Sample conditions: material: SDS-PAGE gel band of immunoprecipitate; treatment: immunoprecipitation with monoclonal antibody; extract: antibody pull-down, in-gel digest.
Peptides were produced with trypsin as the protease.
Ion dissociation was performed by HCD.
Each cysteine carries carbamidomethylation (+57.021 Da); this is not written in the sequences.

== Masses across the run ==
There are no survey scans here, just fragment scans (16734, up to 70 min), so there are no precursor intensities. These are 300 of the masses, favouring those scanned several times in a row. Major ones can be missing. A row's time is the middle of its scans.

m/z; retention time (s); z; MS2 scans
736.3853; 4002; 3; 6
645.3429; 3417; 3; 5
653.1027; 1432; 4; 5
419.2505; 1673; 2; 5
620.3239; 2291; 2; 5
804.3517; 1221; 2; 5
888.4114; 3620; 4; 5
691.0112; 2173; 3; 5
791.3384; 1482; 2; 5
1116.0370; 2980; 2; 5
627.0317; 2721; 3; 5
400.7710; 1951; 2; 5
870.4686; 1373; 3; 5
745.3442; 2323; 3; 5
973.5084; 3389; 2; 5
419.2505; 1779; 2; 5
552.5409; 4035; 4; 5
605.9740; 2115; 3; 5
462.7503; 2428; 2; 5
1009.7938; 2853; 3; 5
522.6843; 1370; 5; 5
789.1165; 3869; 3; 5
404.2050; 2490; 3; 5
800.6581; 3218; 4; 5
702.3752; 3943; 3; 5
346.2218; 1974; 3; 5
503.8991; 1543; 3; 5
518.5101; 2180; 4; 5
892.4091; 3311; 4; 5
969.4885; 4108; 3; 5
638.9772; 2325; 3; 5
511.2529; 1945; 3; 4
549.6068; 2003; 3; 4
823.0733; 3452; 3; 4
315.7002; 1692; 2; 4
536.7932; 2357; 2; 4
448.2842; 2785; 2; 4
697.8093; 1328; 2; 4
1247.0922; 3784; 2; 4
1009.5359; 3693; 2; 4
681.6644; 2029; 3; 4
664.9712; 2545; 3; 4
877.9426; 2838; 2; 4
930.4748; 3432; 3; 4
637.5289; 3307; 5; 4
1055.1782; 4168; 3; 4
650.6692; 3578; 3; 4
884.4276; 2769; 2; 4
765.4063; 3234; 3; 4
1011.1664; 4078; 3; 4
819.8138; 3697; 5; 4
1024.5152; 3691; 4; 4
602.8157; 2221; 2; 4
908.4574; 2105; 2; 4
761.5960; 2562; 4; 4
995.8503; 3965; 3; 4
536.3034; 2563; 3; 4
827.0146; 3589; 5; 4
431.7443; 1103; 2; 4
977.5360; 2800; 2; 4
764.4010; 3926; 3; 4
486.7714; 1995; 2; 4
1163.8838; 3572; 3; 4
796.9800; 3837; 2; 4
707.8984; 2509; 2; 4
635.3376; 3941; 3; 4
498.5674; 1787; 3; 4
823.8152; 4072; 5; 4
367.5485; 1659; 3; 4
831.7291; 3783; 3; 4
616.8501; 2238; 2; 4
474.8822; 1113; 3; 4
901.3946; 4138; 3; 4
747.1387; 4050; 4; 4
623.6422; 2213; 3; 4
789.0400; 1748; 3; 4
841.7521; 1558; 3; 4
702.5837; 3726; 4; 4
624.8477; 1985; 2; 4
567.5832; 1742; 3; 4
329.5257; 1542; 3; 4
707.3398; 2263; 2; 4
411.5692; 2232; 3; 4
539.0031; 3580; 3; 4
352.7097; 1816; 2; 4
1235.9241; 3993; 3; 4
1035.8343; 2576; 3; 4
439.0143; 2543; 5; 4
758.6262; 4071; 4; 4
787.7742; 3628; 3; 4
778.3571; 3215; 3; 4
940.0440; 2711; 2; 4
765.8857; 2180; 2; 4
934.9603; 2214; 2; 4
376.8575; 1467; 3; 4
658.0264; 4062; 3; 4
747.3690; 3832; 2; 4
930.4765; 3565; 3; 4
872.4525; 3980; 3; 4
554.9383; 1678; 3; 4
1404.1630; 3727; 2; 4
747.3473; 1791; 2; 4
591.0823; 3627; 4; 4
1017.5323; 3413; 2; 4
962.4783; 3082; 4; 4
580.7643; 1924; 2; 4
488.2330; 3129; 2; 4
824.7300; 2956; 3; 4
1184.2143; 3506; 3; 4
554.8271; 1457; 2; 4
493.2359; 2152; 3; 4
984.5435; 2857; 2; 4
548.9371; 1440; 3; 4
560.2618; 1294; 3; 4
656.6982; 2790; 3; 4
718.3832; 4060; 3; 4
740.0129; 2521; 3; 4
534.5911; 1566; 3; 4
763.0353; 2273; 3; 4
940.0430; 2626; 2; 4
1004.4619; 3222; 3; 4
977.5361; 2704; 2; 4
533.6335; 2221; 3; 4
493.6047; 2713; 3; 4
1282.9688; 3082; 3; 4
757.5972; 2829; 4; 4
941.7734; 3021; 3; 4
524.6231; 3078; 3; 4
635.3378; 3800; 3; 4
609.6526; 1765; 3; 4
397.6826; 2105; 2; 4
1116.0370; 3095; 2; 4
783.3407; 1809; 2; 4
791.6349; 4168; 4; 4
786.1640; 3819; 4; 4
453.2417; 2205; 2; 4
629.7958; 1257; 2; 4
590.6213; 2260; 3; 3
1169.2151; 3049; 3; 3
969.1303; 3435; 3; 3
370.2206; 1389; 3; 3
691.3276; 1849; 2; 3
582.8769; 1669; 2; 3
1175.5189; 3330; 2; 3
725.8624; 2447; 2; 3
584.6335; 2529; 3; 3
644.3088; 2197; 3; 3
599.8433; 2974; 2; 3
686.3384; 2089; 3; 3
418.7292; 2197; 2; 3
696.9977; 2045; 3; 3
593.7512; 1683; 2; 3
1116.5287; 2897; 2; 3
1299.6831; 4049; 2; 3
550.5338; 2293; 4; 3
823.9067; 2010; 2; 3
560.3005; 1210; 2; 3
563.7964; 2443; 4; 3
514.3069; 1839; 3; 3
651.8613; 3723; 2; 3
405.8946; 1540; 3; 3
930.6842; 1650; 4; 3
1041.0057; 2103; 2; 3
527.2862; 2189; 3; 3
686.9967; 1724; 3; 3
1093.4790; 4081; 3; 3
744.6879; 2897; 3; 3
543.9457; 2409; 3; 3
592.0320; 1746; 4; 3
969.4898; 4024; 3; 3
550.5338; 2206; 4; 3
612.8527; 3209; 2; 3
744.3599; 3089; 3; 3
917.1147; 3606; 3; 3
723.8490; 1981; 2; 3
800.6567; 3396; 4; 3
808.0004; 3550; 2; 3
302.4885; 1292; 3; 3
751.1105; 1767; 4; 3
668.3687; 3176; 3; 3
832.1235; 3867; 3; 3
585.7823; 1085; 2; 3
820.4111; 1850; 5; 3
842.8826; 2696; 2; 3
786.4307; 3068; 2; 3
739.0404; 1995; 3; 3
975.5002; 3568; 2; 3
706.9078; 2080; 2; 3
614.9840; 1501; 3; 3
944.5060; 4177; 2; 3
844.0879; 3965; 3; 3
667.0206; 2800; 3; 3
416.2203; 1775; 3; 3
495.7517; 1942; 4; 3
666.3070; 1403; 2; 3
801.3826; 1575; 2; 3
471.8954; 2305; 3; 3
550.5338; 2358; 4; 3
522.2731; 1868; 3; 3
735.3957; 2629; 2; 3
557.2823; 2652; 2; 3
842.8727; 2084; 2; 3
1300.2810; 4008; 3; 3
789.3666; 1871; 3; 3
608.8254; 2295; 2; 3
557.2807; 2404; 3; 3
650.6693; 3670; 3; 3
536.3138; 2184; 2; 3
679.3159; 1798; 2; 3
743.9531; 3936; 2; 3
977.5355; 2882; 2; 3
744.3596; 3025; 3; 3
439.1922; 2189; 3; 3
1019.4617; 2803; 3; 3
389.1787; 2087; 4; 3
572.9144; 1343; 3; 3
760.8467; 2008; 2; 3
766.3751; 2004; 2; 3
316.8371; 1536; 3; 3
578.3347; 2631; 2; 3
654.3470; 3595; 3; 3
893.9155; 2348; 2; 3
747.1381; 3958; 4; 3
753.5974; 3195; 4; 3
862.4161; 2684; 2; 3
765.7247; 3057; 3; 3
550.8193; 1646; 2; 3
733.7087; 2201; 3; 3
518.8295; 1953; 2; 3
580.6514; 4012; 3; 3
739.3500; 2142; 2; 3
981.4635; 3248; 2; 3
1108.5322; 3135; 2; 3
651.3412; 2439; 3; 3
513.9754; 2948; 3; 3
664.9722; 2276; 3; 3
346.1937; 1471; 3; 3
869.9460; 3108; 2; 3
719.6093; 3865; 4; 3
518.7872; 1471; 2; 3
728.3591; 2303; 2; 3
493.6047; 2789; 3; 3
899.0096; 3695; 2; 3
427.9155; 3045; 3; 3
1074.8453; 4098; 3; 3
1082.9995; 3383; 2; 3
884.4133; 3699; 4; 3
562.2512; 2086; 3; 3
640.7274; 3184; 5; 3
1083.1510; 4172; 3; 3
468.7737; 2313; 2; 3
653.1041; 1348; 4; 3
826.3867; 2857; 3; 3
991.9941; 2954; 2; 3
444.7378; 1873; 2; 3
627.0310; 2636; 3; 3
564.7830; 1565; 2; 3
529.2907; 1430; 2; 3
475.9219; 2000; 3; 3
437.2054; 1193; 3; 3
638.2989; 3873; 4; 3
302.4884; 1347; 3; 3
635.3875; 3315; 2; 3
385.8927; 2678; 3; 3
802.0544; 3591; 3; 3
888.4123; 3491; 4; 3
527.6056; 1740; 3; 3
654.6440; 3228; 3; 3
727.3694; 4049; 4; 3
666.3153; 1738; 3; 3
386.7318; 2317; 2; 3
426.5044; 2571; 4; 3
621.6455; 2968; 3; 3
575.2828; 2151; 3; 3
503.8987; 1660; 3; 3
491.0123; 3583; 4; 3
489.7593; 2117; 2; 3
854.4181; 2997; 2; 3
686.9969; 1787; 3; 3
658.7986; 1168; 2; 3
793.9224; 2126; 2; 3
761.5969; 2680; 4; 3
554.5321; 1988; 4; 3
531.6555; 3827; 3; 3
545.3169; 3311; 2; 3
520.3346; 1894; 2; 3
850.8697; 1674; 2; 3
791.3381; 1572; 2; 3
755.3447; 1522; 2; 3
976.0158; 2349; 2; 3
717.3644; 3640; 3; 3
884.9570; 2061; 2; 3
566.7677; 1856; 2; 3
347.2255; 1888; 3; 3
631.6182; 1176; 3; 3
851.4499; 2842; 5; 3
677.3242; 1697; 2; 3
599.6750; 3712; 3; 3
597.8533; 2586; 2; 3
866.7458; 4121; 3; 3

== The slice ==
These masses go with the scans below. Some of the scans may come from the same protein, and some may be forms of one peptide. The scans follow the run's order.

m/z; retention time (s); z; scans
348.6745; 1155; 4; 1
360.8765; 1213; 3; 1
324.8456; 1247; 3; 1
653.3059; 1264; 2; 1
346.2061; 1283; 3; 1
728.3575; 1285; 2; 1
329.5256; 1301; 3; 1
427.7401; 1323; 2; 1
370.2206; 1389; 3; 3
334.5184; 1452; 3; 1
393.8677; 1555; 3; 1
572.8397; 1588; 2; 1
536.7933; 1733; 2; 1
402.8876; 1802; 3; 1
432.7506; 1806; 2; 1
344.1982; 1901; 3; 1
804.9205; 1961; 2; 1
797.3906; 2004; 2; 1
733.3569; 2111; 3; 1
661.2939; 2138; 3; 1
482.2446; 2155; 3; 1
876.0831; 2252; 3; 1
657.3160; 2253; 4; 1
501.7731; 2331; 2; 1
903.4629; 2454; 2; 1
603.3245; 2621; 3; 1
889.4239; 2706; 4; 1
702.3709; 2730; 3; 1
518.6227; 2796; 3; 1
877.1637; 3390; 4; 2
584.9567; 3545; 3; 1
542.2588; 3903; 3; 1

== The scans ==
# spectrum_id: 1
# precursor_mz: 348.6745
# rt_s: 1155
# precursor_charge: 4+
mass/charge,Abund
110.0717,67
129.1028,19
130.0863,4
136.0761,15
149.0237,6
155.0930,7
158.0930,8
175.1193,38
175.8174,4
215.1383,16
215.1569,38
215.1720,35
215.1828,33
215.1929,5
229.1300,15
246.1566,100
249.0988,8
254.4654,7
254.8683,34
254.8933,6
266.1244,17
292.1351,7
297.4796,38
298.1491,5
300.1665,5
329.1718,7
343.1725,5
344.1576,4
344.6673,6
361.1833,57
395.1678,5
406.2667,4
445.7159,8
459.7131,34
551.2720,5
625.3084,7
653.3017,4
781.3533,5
Putative peptide: HQEHRTEIDAR
Estimated confidence: 0.99
Source protein: Spectrin alpha chain, non-erythrocytic 1 (SPTAN1, Q13813, Homo sapiens)
Assigned peaks: Imm-H (110.07), y1-NH3 (158.09), y1 (175.12), y2-NH3 (229.13), y2 (246.16), b2-NH3 (249.10), b2 (266.12), y3-H2O (343.17), y3-NH3 (344.16), b5 2+ (344.67), y3 (361.18), b3 (395.17), b7 2+ (459.71), internal QEHR (551.27)

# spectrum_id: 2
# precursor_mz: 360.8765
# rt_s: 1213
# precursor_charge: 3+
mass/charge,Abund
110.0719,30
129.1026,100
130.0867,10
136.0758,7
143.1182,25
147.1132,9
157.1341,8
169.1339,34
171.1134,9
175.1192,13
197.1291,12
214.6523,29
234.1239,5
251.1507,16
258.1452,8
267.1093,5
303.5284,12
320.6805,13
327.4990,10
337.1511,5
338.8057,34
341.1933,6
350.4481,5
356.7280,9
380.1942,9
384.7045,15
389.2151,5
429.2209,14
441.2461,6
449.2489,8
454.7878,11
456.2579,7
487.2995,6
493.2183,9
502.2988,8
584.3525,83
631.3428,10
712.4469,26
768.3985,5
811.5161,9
Putative peptide: AKLHELNQK
Estimated confidence: 0.99
Source protein: Spectrin alpha chain, non-erythrocytic 1 (SPTAN1, Q13813, Homo sapiens)
Assigned peaks: Imm-H (110.07), y1-H2O (129.10), y1-NH3 (130.09), y1 (147.11), y2-NH3 (258.15), y6 2+ (384.70), y3 (389.22), y7 2+ (441.25), y4 (502.30), y5 (631.34), y6 (768.40)
Apparently also in the isolation window: VAPVKPSRPK (3+), giving b2 (171.11), y4 (487.30), y5 (584.35), y6 (712.45), y7 (811.52)

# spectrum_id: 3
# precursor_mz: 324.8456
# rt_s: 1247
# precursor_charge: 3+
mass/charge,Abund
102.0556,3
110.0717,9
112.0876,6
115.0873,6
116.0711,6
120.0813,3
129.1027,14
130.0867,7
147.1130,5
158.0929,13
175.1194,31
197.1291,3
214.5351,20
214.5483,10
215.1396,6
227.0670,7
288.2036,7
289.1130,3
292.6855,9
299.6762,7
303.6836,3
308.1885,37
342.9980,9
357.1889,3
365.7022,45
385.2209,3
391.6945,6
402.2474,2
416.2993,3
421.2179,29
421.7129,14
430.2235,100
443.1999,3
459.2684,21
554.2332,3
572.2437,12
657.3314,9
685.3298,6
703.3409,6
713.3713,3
Putative peptide: IEDRGNLR
Estimated confidence: 0.99
Source protein: RNA transcription, translation and transport factor protein (RTRAF, Q9Y224, Homo sapiens)
Assigned peaks: Imm-E (102.06), Imm-R-NH3 (112.09), y1-NH3 (158.09), y1 (175.12), a2 (215.14), y2 (288.20), y5-NH3 2+ (299.68), y5 2+ (308.19), y6-NH3 2+ (357.19), y6 2+ (365.70), y3-NH3 (385.22), y3 (402.25), y7-H2O 2+ (421.22), y7-NH3 2+ (421.71), y7 2+ (430.22), internal DRGN (443.20), y4 (459.27), a6 (657.33), b6 (685.33), y6-NH3 (713.37)

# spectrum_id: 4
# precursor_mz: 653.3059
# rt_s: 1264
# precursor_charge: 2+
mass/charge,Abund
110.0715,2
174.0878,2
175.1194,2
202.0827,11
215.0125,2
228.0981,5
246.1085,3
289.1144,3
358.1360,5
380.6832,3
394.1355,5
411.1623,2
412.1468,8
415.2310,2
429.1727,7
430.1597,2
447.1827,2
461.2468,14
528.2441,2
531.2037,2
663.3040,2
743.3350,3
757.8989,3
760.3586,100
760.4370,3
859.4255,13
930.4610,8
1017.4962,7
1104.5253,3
Putative peptide: SNSSAVPSDSQAR
Estimated confidence: 0.99
Source protein: Single-stranded DNA-binding protein 2 (SSBP2, P81877, Homo sapiens)
Assigned peaks: a2 (174.09), y1 (175.12), b2 (202.08), internal SSA-H2O (228.10), internal SSA (246.11), b3 (289.11), b4-H2O (358.14), y7 2+ (380.68), b5-H2O (429.17), b5-NH3 (430.16), b5 (447.18), y4 (461.25), b6-H2O (528.24), y6 (663.30), y7-NH3 (743.34), y7 (760.36), y8 (859.43), y9 (930.46), y10 (1017.50), y11 (1104.53)

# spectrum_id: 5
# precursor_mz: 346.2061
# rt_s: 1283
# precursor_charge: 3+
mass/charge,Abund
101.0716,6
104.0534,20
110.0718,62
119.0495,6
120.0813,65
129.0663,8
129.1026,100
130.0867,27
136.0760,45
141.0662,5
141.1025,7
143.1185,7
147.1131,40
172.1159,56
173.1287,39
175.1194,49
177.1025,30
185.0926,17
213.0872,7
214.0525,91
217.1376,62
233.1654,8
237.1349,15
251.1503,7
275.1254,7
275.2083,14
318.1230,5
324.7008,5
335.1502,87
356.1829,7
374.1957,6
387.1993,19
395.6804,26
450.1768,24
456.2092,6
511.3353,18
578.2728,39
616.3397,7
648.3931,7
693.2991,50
Putative peptide: AGFLHHVKK
Estimated confidence: 0.99
Source protein: Ankyrin repeat and LEM domain-containing protein 2 (ANKLE2, Q86XL3, Homo sapiens)
Assigned peaks: a2 (101.07), Imm-H (110.07), Imm-F (120.08), b2 (129.07), y1-H2O (129.10), y1-NH3 (130.09), y1 (147.11), y2 (275.21), y5 2+ (324.70), internal HHV (374.20), y4 (511.34), y5 (648.39)

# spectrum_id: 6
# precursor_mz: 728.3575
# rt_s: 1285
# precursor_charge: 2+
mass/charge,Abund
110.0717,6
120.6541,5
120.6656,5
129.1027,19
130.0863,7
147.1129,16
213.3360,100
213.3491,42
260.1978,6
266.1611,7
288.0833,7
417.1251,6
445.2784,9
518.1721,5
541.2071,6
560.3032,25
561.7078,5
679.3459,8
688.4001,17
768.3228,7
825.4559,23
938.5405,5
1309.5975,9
Putative peptide: unassigned

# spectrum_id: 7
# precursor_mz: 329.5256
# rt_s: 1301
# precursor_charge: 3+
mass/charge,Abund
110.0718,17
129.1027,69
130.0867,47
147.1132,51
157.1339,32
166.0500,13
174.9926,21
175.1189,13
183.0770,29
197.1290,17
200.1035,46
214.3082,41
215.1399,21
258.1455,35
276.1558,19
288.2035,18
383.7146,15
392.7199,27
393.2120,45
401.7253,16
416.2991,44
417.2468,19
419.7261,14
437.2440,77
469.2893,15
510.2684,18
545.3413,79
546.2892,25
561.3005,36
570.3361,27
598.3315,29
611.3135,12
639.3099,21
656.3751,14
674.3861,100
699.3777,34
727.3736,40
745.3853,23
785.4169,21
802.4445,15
Putative peptide: LAQKEELR
Estimated confidence: 0.99
Source protein: Dynein axonemal heavy chain 2 (dnah2, A0ACD6B7Q1, Danio rerio)
Assigned peaks: a2 (157.13), y1 (175.12), y2 (288.20), y6-H2O 2+ (392.72), y6-NH3 2+ (393.21), y6 2+ (401.73), y3 (417.25), y7 2+ (437.24), y4 (546.29), y5-H2O (656.38), y5 (674.39), y6-NH3 (785.42), y6 (802.44)

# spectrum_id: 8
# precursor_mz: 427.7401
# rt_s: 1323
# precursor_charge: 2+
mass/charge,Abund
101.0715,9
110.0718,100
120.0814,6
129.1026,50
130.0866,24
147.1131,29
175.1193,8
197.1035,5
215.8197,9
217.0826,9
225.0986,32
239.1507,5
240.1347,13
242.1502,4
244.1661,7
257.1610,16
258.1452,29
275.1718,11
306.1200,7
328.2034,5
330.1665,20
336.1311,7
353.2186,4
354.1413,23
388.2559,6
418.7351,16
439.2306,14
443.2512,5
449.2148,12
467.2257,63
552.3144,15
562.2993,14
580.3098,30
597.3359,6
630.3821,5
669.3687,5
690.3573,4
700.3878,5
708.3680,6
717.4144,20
Putative peptide: HSELLQK
Estimated confidence: 0.99
Source protein: Small ribosomal subunit protein bS1m (MRPS28, Q9Y2Q9, Homo sapiens)
Assigned peaks: Imm-Q (101.07), Imm-H (110.07), y1-H2O (129.10), y1-NH3 (130.09), y1 (147.11), a2 (197.10), internal SE (217.08), b2 (225.10), internal LQ (242.15), y2-H2O (257.16), y2-NH3 (258.15), y2 (275.17), internal SEL (330.17), b3-H2O (336.13), b3 (354.14), y3 (388.26), prec-H2O 2+ (418.74), a4 (439.23), internal SELL (443.25), b4-H2O (449.21), b4 (467.23), a5 (552.31), b5-H2O (562.30), b5 (580.31), y5 (630.38), b6-H2O (690.36), y6-NH3 (700.39), b6 (708.37), y6 (717.41)

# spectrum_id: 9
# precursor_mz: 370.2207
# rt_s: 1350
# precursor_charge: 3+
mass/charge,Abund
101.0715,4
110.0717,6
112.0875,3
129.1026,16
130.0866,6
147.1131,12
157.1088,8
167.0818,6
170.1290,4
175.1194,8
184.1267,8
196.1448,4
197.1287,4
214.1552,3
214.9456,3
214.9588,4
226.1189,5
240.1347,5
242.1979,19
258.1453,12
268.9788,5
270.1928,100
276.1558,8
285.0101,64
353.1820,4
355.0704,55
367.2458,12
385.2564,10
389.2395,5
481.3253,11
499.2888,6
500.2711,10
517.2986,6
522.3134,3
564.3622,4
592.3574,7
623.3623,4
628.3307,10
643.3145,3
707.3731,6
Putative peptide: RLPPQQIEK
Estimated confidence: 0.99
Source protein: F-actin-capping protein subunit beta (CAPZB, P47756, Homo sapiens)
Assigned peaks: Imm-Q (101.07), Imm-R-NH3 (112.09), y1-H2O (129.10), y1-NH3 (130.09), y1 (147.11), b3-H2O 2+ (175.12), b3 2+ (184.13), internal PQ (226.12), a2 (242.20), y2-H2O (258.15), b2 (270.19), y2 (276.16), b3 (367.25), y3 (389.24), y4-H2O (499.29), y4-NH3 (500.27), y4 (517.30), a5 (564.36), b5 (592.36), y5-NH3 (628.33)

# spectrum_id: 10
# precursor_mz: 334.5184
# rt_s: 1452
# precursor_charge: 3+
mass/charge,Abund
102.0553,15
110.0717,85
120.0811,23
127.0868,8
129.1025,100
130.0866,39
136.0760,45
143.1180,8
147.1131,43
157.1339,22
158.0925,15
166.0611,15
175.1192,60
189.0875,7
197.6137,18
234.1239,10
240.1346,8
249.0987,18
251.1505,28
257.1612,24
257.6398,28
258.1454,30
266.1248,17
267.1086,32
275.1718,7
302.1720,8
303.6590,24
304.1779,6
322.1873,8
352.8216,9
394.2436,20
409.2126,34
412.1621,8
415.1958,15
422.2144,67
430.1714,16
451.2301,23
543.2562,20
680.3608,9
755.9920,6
Putative peptide: AIHEYLQK
Estimated confidence: 0.99
Source protein: Nesprin-1 (SYNE1, Q8NF91, Homo sapiens)
Assigned peaks: Imm-E (102.06), Imm-H (110.07), y1-H2O (129.10), y1-NH3 (130.09), Imm-Y (136.08), y1 (147.11), a2 (157.13), y2-H2O (257.16), y2-NH3 (258.15), y2 (275.17), b3-H2O (304.18), b3 (322.19), y6 2+ (409.21), internal HEY-H2O (412.16), internal HEY (430.17), b4 (451.23), internal IHEY (543.26), y5 (680.36)

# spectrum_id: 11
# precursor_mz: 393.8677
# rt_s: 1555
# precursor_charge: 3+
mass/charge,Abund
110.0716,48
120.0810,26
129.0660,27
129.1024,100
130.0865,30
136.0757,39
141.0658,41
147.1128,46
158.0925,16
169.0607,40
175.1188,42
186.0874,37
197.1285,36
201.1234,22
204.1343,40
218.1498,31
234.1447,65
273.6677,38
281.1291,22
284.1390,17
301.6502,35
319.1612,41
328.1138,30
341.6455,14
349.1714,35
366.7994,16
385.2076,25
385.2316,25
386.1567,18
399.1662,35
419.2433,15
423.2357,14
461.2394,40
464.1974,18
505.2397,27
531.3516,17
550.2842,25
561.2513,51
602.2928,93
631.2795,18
Putative peptide: YKDLVPDN[Deamidated]SK
Estimated confidence: 0.99
Source protein: RNA transcription, translation and transport factor protein (RTRAF, Q9Y224, Homo sapiens)
Assigned peaks: y1-H2O (129.10), y1-NH3 (130.09), Imm-Y (136.08), y1 (147.11), y2 (234.14), y5 2+ (281.13), internal PDN[Deamidated] (328.11), y3 (349.17), y4 (464.20), y5 (561.25)

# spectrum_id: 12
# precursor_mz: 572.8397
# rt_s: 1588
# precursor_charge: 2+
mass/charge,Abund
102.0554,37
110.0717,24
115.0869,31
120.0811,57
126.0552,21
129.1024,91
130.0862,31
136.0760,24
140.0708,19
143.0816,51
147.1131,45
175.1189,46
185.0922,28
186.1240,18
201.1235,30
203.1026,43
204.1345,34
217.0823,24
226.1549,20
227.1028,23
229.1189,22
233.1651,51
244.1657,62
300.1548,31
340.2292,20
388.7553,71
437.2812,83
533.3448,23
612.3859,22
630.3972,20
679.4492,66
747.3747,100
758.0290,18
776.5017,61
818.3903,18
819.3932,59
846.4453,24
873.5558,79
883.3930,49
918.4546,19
Putative peptide: AAEPPPPKIPK
Estimated confidence: 0.99
Source protein: Cyclin-K (CCNK, O75909, Homo sapiens)
Assigned peaks: Imm-E (102.06), a2 (115.09), y1-H2O (129.10), y1-NH3 (130.09), b2 (143.08), y1 (147.11), y2-H2O (226.15), y2 (244.17), y6 2+ (340.23), y7 2+ (388.76), y8 2+ (437.28), internal PPPKI (533.34), internal PPPPKI (630.40), y6 (679.45), y7 (776.50), y8 (873.56)

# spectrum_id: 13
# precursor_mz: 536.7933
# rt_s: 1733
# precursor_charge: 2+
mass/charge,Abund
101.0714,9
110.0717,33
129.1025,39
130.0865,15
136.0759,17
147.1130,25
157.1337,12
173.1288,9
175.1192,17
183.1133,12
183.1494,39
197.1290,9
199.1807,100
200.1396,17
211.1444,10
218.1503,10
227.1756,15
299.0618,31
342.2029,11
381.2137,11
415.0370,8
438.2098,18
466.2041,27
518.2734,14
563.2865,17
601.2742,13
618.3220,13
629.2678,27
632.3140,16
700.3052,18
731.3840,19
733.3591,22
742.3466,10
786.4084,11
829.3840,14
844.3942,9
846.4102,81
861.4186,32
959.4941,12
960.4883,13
Putative peptide: LIDVNHYAK
Estimated confidence: 0.99
Source protein: Spectrin alpha chain, non-erythrocytic 1 (SPTAN1, Q13813, Homo sapiens)
Assigned peaks: Imm-H (110.07), y1-H2O (129.10), y1-NH3 (130.09), Imm-Y (136.08), y1 (147.11), a2 (199.18), y2-H2O (200.14), y2 (218.15), b2 (227.18), b3 (342.20), y3 (381.21), internal DVNH (466.20), y4 (518.27), y5 (632.31), y6 (731.38), y7-NH3 (829.38), y7 (846.41), y8 (959.49)

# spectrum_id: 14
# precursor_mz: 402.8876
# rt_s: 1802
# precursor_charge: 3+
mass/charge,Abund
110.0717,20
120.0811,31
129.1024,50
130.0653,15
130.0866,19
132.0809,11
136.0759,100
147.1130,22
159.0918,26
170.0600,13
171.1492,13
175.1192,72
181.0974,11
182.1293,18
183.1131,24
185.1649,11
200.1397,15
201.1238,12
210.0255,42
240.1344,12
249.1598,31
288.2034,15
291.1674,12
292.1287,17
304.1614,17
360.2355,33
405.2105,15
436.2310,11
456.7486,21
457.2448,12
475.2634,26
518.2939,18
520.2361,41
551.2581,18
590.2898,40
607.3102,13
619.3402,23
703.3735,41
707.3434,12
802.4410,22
Putative peptide: LYQVLDDGKR
Estimated confidence: 0.99
Source protein: Nesprin-1 (SYNE1, Q8NF91, Homo sapiens)
Assigned peaks: Imm-Y (136.08), y1 (175.12), a2 (249.16), internal YQ (292.13), y3 (360.24), b3 (405.21), y8-H2O 2+ (456.75), y4 (475.26), y5 (590.29), y6 (703.37), y7 (802.44)

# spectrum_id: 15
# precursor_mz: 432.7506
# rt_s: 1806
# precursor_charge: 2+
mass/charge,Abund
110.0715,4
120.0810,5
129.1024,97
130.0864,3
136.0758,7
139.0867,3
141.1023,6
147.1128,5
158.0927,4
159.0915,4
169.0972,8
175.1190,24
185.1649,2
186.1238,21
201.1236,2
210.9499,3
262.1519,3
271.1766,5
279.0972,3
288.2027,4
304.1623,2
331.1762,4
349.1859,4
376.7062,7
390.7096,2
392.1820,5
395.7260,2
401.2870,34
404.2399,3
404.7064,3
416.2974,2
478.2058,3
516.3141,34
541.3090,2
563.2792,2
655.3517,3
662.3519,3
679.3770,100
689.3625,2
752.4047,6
Putative peptide: GKYDLLR
Estimated confidence: 0.99
Source protein: Small ribosomal subunit protein mS22 (MRPS22, P82650, Homo sapiens)
Assigned peaks: Imm-Y (136.08), y1-NH3 (158.09), b2-NH3 (169.10), y1 (175.12), b2 (186.12), y2-NH3 (271.18), internal YD (279.10), y2 (288.20), b3-H2O (331.18), b3 (349.19), internal YDL (392.18), y6-NH3 2+ (395.73), y3 (401.29), y6 2+ (404.24), y4 (516.31), y5-NH3 (662.35), y5 (679.38)

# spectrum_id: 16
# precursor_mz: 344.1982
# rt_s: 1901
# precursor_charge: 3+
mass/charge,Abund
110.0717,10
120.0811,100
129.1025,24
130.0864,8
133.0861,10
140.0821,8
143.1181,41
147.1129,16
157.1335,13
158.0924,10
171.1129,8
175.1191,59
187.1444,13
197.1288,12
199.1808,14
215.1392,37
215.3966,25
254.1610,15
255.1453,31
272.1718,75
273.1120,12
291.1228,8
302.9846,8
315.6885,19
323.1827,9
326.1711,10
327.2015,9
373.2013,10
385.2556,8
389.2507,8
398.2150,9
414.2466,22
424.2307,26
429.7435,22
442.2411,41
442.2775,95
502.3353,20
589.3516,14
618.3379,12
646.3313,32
Putative peptide: RPSTFGIPR
Estimated confidence: 0.99
Source protein: General transcription factor II-I (GTF2I, P78347, Homo sapiens)
Assigned peaks: Imm-F (120.08), internal GI-CO (143.12), y1-NH3 (158.09), internal GI (171.11), y1 (175.12), b2 (254.16), y2-NH3 (255.15), y2 (272.17), b3-H2O (323.18), y3 (385.26), a4 (414.25), b4-H2O (424.23), b4 (442.24), y4 (442.28), y5 (589.35), a6 (618.34), b6 (646.33)

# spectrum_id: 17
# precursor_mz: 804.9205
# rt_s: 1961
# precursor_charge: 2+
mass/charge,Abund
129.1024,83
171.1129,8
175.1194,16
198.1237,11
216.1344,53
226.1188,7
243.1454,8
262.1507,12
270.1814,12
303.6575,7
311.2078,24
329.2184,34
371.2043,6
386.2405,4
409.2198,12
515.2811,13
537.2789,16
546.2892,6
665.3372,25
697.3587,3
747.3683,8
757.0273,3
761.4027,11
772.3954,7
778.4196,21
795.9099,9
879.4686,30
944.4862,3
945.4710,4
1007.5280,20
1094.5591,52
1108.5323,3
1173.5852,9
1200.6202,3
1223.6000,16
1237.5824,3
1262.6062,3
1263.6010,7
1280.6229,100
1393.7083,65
Putative peptide: SKLGESQTLQQFSR
Estimated confidence: 0.99
Source protein: Spectrin alpha chain, non-erythrocytic 1 (SPTAN1, Q13813, Homo sapiens)
Assigned peaks: internal LG (171.11), y1 (175.12), b2-H2O (198.12), b2 (216.13), y2 (262.15), b3-H2O (311.21), b3 (329.22), b4 (386.24), y3 (409.22), b5 (515.28), y4 (537.28), y5 (665.34), y12 2+ (697.36), y13 2+ (761.40), y6 (778.42), prec-H2O 2+ (795.91), y7 (879.47), y8 (1007.53), y9 (1094.56), b11 (1200.62), y10 (1223.60), y11-H2O (1262.61), y11-NH3 (1263.60), y11 (1280.62), y12 (1393.71)

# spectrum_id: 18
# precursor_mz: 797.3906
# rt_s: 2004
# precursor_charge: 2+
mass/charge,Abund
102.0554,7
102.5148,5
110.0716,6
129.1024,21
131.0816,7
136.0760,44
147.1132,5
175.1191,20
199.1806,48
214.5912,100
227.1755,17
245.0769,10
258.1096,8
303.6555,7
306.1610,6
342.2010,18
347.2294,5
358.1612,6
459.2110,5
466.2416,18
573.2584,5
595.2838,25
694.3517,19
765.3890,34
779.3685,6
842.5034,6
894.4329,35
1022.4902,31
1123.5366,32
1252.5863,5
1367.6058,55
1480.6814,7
Putative peptide: ILDETQEAVEYQR
Estimated confidence: 0.99
Source protein: Charged multivesicular body protein 6 (CHMP6, Q96FZ7, Homo sapiens)
Assigned peaks: Imm-E (102.06), Imm-Y (136.08), y1 (175.12), a2 (199.18), b2 (227.18), internal DE (245.08), internal QE (258.11), b3 (342.20), internal LDE (358.16), internal LDET (459.21), y3 (466.24), y4 (595.28), y5 (694.35), y6 (765.39), y7 (894.43), y8 (1022.49), y9 (1123.54), y10 (1252.59), y11 (1367.61), y12 (1480.68)

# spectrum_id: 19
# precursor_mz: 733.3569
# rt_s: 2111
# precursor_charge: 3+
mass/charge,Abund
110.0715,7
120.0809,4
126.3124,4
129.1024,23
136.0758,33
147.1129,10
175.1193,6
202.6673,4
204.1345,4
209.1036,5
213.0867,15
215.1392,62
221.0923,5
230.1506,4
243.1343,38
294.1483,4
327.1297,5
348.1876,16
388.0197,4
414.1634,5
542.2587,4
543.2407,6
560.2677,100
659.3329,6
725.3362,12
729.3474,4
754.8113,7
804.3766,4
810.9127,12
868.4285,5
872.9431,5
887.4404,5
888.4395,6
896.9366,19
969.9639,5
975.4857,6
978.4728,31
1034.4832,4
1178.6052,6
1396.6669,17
Putative peptide: LEYGDNAEKYKDLVPDNSK
Estimated confidence: 0.99
Source protein: RNA transcription, translation and transport factor protein (RTRAF, Q9Y224, Homo sapiens)
Assigned peaks: y1-H2O (129.10), Imm-Y (136.08), y1 (147.11), internal PD (213.09), a2 (215.14), internal YG (221.09), b2 (243.13), internal PDN (327.13), y3 (348.19), internal PDNS (414.16), y5-H2O (542.26), y5-NH3 (543.24), y5 (560.27), y6 (659.33), y14 2+ (810.91), b15 2+ (868.43), y8 (887.44), y8 isotope (888.44), y16 2+ (896.94), y17-NH3 2+ (969.96), y17 2+ (978.47), y18-NH3 2+ (1034.48), y10 (1178.61)

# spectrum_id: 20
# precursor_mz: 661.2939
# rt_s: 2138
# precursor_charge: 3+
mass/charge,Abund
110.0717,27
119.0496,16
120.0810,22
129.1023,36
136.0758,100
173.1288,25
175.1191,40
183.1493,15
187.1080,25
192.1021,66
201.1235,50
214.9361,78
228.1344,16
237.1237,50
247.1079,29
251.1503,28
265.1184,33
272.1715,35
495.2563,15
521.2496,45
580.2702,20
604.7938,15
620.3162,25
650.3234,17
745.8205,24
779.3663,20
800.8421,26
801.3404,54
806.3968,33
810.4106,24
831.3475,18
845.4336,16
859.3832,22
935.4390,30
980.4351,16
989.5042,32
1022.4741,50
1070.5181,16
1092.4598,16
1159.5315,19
Putative peptide: YTVQDESHSEWVSCVR
Estimated confidence: 0.99
Source protein: Small ribosomal subunit protein RACK1 (RACK1, P63244, Homo sapiens)
Assigned peaks: Imm-H (110.07), Imm-Y (136.08), internal TV-CO (173.13), y1 (175.12), internal VS (187.11), internal TV (201.12), internal VQ (228.13), a2 (237.12), b2-H2O (247.11), b2 (265.12), y4 (521.25), y9 2+ (580.27), y5 (620.32), y12 2+ (745.82), y13-H2O 2+ (800.84), y13-NH3 2+ (801.34), y6 (806.40), y14 2+ (859.38), y7 (935.44), y8 (1022.47), y9 (1159.53)

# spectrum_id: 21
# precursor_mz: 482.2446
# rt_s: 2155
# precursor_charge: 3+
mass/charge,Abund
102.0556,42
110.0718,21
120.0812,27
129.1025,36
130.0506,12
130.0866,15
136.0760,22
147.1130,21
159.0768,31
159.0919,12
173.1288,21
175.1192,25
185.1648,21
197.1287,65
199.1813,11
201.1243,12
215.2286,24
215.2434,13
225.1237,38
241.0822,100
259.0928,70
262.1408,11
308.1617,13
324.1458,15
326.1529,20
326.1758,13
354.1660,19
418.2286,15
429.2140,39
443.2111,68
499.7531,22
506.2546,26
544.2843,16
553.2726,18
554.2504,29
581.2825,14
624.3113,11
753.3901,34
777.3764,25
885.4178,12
Putative peptide: HWSLISSQTTER
Estimated confidence: 0.90
Source protein: Nesprin-1 (SYNE1, Q8NF91, Homo sapiens)
Assigned peaks: Imm-E (102.06), Imm-H (110.07), Imm-W (159.09), y1 (175.12), b2 (324.15), y4 (506.25)

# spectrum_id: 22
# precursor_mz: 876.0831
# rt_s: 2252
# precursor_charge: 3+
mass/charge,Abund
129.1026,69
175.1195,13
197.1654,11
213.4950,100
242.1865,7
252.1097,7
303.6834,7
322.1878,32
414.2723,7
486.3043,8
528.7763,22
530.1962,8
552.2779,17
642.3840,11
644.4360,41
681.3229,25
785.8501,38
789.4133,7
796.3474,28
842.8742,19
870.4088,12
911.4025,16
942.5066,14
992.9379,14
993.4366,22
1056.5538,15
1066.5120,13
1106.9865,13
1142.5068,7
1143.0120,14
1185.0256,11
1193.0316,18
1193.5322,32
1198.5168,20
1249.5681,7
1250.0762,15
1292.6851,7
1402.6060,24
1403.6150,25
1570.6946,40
Putative peptide: KLTALDYHNPAGFNCKDETEFR
Estimated confidence: 0.99
Source protein: RNA transcription, translation and transport factor protein (RTRAF, Q9Y224, Homo sapiens)
Assigned peaks: y1 (175.12), b2 (242.19), internal HN (252.11), y2 (322.19), b4 (414.27), b9 2+ (528.78), internal DYHN (530.20), y4 (552.28), b6 (642.38), y5 (681.32), y13 2+ (785.85), y6 (796.35), y14 2+ (842.87), prec-NH3 3+ (870.41), y15 2+ (911.40), b8 (942.51), y16 2+ (992.94), y16 2+ isotope (993.44), b9 (1056.55), y18 2+ (1106.99), y19 2+ (1142.51), y19 2+ isotope (1143.01), y20 2+ (1193.03), y20 2+ isotope (1193.53), y9 (1198.52), y21 2+ (1249.57), y21 2+ isotope (1250.08), y11 (1402.61), y11 isotope (1403.62), y13 (1570.69)

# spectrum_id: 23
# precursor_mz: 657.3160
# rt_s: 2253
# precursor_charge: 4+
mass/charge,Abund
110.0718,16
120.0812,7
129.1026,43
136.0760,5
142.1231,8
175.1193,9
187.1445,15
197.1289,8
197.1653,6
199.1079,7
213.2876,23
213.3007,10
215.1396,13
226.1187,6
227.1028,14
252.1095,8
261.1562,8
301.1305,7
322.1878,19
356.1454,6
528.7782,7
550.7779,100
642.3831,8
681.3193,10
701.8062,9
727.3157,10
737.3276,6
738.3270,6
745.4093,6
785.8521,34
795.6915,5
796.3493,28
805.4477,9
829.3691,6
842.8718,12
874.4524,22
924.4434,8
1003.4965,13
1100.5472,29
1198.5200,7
Same neutral mass as scan 22, in a different charge state and at about the same time. Recurring here: scan 22's b9 2+, y1, y2, y5, y6, y9, y13 2+ and y14 2+.
Putative peptide: KLTALDYHNPAGFNCKDETEFR
Estimated confidence: 0.99
Source protein: RNA transcription, translation and transport factor protein (RTRAF, Q9Y224, Homo sapiens)
Assigned peaks: Imm-H (110.07), Imm-F (120.08), Imm-Y (136.08), y1 (175.12), y3 2+ (226.12), y2 (322.19), b9 2+ (528.78), b6 (642.38), y5 (681.32), y11 2+ (701.81), y12 2+ (737.33), y18 3+ (738.33), y13 2+ (785.85), y20 3+ (795.69), y6 (796.35), b7 (805.45), y14 2+ (842.87), y7 (924.44), y9 (1198.52)
Apparently also in the isolation window: LTPEEEEILNK (2+), giving b2 (215.14), y2 (261.16), y6 (745.41), y7 (874.45), y8 (1003.50), y9 (1100.55)

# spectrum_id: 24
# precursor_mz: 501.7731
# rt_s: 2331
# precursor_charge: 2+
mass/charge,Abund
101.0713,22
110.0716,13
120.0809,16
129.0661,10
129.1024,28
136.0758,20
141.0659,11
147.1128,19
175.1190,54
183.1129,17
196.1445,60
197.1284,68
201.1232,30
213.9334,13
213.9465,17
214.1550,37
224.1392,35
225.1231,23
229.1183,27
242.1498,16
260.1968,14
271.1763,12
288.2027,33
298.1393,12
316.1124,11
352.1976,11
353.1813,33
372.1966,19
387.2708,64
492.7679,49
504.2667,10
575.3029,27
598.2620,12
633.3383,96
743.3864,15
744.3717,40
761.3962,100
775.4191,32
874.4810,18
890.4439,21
Putative peptide: QLQMDVIR
Estimated confidence: 0.99
Source protein: Twinfilin-1 (TWF1, Q12792, Homo sapiens)
Assigned peaks: a1 (101.07), y1 (175.12), a2 (214.16), b2-H2O (224.14), b2-NH3 (225.12), b2 (242.15), y2-NH3 (271.18), y2 (288.20), b3-H2O (352.20), b3-NH3 (353.18), y6-H2O 2+ (372.20), y3 (387.27), prec-H2O 2+ (492.77), b5-H2O (598.26), y5 (633.34), y6-H2O (743.39), y6-NH3 (744.37), y6 (761.40), y7 (874.48)

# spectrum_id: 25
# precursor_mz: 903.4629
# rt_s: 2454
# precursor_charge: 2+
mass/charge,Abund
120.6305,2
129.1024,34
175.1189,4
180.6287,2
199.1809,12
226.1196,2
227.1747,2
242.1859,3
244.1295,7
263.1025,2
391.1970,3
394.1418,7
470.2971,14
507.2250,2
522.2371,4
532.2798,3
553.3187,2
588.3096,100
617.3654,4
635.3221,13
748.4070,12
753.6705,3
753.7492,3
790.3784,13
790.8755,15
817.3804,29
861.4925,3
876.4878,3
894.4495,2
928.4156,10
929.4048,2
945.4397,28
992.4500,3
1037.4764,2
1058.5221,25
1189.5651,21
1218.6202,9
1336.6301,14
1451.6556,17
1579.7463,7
Putative peptide: IIKDFMIQGGDPTGTGR
Estimated confidence: 0.99
Source protein: Peptidyl-prolyl cis-trans isomerase-like 1 (PPIL1, Q9Y3C6, Homo sapiens)
Assigned peaks: y1 (175.12), a2 (199.18), b2 (227.17), internal IK (242.19), internal KD (244.13), internal DF (263.10), internal KDF (391.20), internal DFM (394.14), b4 (470.30), internal DFMI (507.23), internal KDFM (522.24), y6 (588.31), b5 (617.37), b6 (748.41), y15 2+ (790.38), y15 2+ isotope (790.88), y9 (817.38), b7 (861.49), prec-H2O 2+ (894.45), y10-NH3 (928.42), y10 (945.44), y11 (1058.52), y12 (1189.57), b11 (1218.62), y13 (1336.63), y14 (1451.66), y15 (1579.75)

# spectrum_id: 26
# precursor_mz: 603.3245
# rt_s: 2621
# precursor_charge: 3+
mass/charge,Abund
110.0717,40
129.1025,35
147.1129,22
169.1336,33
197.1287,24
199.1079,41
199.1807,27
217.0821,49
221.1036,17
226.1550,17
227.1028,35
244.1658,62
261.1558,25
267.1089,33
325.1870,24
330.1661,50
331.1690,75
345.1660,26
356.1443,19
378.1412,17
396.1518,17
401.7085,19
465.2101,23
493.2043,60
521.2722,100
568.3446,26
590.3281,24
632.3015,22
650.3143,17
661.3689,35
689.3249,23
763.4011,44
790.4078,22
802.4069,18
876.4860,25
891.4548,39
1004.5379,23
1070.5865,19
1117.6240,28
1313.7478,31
Putative peptide: not identified
Seems to contain ions of: TDLLLEPYNK (2+), giving y1 (147.11), b2 (217.08), y2 (261.16), b3 (330.17), y4 (521.27), y5 (650.31), y6 (763.40), y7 (876.49)

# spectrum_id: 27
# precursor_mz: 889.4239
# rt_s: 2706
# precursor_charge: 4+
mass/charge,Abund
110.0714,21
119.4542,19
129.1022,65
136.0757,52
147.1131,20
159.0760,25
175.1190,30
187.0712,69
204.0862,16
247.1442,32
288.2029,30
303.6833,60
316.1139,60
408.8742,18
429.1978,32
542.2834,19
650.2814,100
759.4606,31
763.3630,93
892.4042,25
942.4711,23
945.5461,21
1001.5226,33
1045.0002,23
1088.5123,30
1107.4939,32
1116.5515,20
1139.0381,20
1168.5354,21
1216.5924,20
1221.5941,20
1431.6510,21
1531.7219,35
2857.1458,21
Putative peptide: GEEILIQHSAAETSGDAGEKPDVLSQELGMEGEK
Estimated confidence: 0.90
Source protein: Nesprin-1 (SYNE1, Q8NF91, Homo sapiens)
Assigned peaks: Imm-H (110.07), y1-H2O (129.10), y1 (147.11), a2 (159.08), b2 (187.07), b3 (316.11), b4 (429.20), b5 (542.28), y6 (650.28), y7 (763.36), y8 (892.40), y20 2+ (1045.00), y21 2+ (1088.51), y10 (1107.49), y22 2+ (1139.04), y14 (1531.72)

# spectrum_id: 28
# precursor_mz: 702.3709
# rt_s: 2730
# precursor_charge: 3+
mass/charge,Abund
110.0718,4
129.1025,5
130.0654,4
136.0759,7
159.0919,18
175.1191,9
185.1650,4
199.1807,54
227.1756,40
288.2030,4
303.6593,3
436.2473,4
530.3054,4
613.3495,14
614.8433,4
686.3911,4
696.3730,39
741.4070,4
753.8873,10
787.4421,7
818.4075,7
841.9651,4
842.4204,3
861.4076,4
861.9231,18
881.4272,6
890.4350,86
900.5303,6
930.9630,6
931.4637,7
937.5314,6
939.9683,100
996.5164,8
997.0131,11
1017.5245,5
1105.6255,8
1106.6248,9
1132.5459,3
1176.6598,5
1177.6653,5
Putative peptide: LLVGSEDYGRDLTGVQNLR
Estimated confidence: 0.99
Source protein: Spectrin alpha chain, non-erythrocytic 1 (SPTAN1, Q13813, Homo sapiens)
Assigned peaks: Imm-Y (136.08), y1 (175.12), a2 (199.18), b2 (227.18), y2 (288.20), y4 (530.31), y11 2+ (614.84), y6 (686.39), y12 2+ (696.37), y13 2+ (753.89), y7 (787.44), y14 2+ (818.41), y15 2+ (861.92), y16-H2O 2+ (881.43), y16 2+ (890.44), y8 (900.53), y17-H2O 2+ (930.96), y17-NH3 2+ (931.46), y17 2+ (939.97), y18 2+ (996.52), y18 2+ isotope (997.01)
Apparently also in the isolation window: AGPPVPASHIAPAPVQPPMIR (3+), giving y5 (613.35), y6 (741.41), y8 (937.53), y10 (1105.63), y11 (1176.66)

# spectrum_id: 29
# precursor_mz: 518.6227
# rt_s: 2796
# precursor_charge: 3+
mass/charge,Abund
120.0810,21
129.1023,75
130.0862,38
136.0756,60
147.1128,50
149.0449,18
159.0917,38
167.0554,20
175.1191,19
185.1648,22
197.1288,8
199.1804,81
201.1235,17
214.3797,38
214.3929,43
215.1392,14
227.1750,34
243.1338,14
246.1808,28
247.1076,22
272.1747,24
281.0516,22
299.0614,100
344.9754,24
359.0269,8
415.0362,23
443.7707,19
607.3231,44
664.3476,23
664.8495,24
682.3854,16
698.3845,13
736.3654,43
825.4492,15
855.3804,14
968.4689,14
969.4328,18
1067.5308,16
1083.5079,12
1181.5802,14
Putative peptide: LLNPDDLREEIVK
Estimated confidence: 0.90
Source protein: Ankyrin repeat and LEM domain-containing protein 2 (ANKLE2, Q86XL3, Homo sapiens)
Assigned peaks: y1-H2O (129.10), y1-NH3 (130.09), y1 (147.11), a2 (199.18), b2 (227.18), y2 (246.18), y7 2+ (443.77), y10 2+ (607.32), y11 2+ (664.35), y11 2+ isotope (664.85)

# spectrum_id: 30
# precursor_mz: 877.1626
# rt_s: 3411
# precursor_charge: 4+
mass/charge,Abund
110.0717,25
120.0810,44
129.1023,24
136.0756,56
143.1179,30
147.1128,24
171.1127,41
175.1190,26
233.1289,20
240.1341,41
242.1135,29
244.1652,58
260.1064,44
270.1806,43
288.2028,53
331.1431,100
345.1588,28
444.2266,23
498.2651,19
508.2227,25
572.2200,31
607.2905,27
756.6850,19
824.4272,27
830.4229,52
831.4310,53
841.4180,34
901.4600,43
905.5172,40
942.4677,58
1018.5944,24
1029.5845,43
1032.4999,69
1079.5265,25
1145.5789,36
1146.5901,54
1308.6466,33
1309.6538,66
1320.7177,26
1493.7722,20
Putative peptide: no peptide assigned

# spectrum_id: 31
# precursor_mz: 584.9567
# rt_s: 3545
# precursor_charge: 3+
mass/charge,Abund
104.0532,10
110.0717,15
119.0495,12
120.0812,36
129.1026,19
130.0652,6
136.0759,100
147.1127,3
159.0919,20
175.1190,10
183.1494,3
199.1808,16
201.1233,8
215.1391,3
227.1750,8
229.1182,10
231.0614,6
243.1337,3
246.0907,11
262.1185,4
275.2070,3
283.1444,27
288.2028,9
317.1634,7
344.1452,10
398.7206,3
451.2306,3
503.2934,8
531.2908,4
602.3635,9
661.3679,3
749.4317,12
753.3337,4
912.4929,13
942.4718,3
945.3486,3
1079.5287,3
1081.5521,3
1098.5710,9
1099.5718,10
Putative peptide: YFGGMVWYFVNNKK
Estimated confidence: 0.99
Source protein: Small ribosomal subunit protein mS22 (MRPS22, P82650, Homo sapiens)
Assigned peaks: Imm-M (104.05), Imm-F (120.08), y1-H2O (129.10), Imm-Y (136.08), y1 (147.11), Imm-W (159.09), internal GGM (246.09), internal FGG (262.12), y2 (275.21), a2 (283.14), y4 (503.29), y5 (602.36), y6 (749.43), y7 (912.49), y8-NH3 (1081.55), y8 (1098.57), y8 isotope (1099.57)

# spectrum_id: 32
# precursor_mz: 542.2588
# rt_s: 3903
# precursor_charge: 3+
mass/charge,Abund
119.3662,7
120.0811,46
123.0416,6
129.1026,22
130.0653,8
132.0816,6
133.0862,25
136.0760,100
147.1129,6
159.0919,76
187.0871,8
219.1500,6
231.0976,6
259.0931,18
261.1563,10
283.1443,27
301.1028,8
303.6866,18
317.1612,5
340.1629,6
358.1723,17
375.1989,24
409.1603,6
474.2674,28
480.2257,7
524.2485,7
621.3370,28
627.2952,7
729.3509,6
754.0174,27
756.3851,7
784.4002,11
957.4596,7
Compared with scan 31, the neutral mass is about 128.09 Da lighter. Recurring here: scan 31's y1. Moved by the same mass: scan 31's y4 to 375.20 (y3 here), y5 to 474.27 (y4 here), y6 to 621.34 (y5 here), y7 to 784.40 (y6 here).
Putative peptide: YFGGMVWYFVNNK
Estimated confidence: 0.99
Source protein: Small ribosomal subunit protein mS22 (MRPS22, P82650, Homo sapiens)
Assigned peaks: Imm-F (120.08), y1-H2O (129.10), Imm-Y (136.08), y1 (147.11), Imm-W (159.09), y2 (261.16), a2 (283.14), a3 (340.16), y3-NH3 (358.17), y3 (375.20), y4 (474.27), internal YFVN (524.25), y5 (621.34), y6 (784.40)

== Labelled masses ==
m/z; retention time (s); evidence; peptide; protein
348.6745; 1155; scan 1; HQEHRTEIDAR; SPTAN1
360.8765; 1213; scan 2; AKLHELNQK; SPTAN1
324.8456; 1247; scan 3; IEDRGNLR; RTRAF
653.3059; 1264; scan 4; SNSSAVPSDSQAR; SSBP2
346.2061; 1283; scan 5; AGFLHHVKK; ANKLE2
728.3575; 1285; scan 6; no label; -
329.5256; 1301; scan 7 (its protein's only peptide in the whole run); LAQKEELR; dnah2 (rests on one peptide)
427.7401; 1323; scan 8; HSELLQK; MRPS28
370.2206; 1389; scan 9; RLPPQQIEK; CAPZB
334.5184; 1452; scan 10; AIHEYLQK; SYNE1
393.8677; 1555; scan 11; YKDLVPDN[Deamidated]SK; RTRAF
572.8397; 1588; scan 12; AAEPPPPKIPK; CCNK
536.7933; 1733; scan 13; LIDVNHYAK; SPTAN1
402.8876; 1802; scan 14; LYQVLDDGKR; SYNE1
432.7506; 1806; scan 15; GKYDLLR; MRPS22
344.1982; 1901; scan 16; RPSTFGIPR; GTF2I
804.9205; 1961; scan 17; SKLGESQTLQQFSR; SPTAN1
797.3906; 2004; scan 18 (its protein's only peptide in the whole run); ILDETQEAVEYQR; CHMP6 (rests on one peptide)
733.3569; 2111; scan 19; LEYGDNAEKYKDLVPDNSK; RTRAF
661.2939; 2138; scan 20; YTVQDESHSEWVSCVR; RACK1
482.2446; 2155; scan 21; HWSLISSQTTER; SYNE1
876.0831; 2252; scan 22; KLTALDYHNPAGFNCKDETEFR; RTRAF
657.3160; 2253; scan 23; KLTALDYHNPAGFNCKDETEFR; RTRAF
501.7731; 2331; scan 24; QLQMDVIR; TWF1
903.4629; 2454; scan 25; IIKDFMIQGGDPTGTGR; PPIL1
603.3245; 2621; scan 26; no label; -
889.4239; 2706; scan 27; GEEILIQHSAAETSGDAGEKPDVLSQELGMEGEK; SYNE1
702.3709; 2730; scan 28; LLVGSEDYGRDLTGVQNLR; SPTAN1
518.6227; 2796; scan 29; LLNPDDLREEIVK; ANKLE2
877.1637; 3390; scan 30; no label; -
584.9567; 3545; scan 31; YFGGMVWYFVNNKK; MRPS22
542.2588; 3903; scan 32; YFGGMVWYFVNNK; MRPS22

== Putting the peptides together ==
- Scans 1, 2, 13, 17 and 28: 5 peptides of Spectrin alpha chain, non-erythrocytic 1 (SPTAN1, Q13813, Homo sapiens). These scans cover residues 638-646, 863-871, 1381-1391, 1545-1558 and 1785-1803 of its 2472 residues.
- Scans 3, 11, 19, 22 and 23: 4 peptides of RNA transcription, translation and transport factor protein (RTRAF, Q9Y224, Homo sapiens). These scans cover residues 5-26, 42-49 and 90-108 of its 244 residues.
- Scans 5 and 29: 2 peptides of Ankyrin repeat and LEM domain-containing protein 2 (ANKLE2, Q86XL3, Homo sapiens). These scans cover residues 74-86 and 547-555 of its 938 residues.
- Scans 10, 14, 21 and 27: 4 peptides of Nesprin-1 (SYNE1, Q8NF91, Homo sapiens). These scans cover residues 6255-6288, 6746-6755, 6945-6952 and 7436-7447 of its 8797 residues.
- Scans 15, 31 and 32: 3 peptides of Small ribosomal subunit protein mS22 (MRPS22, P82650, Homo sapiens). These scans cover residues 257-263 and 267-280 of its 360 residues.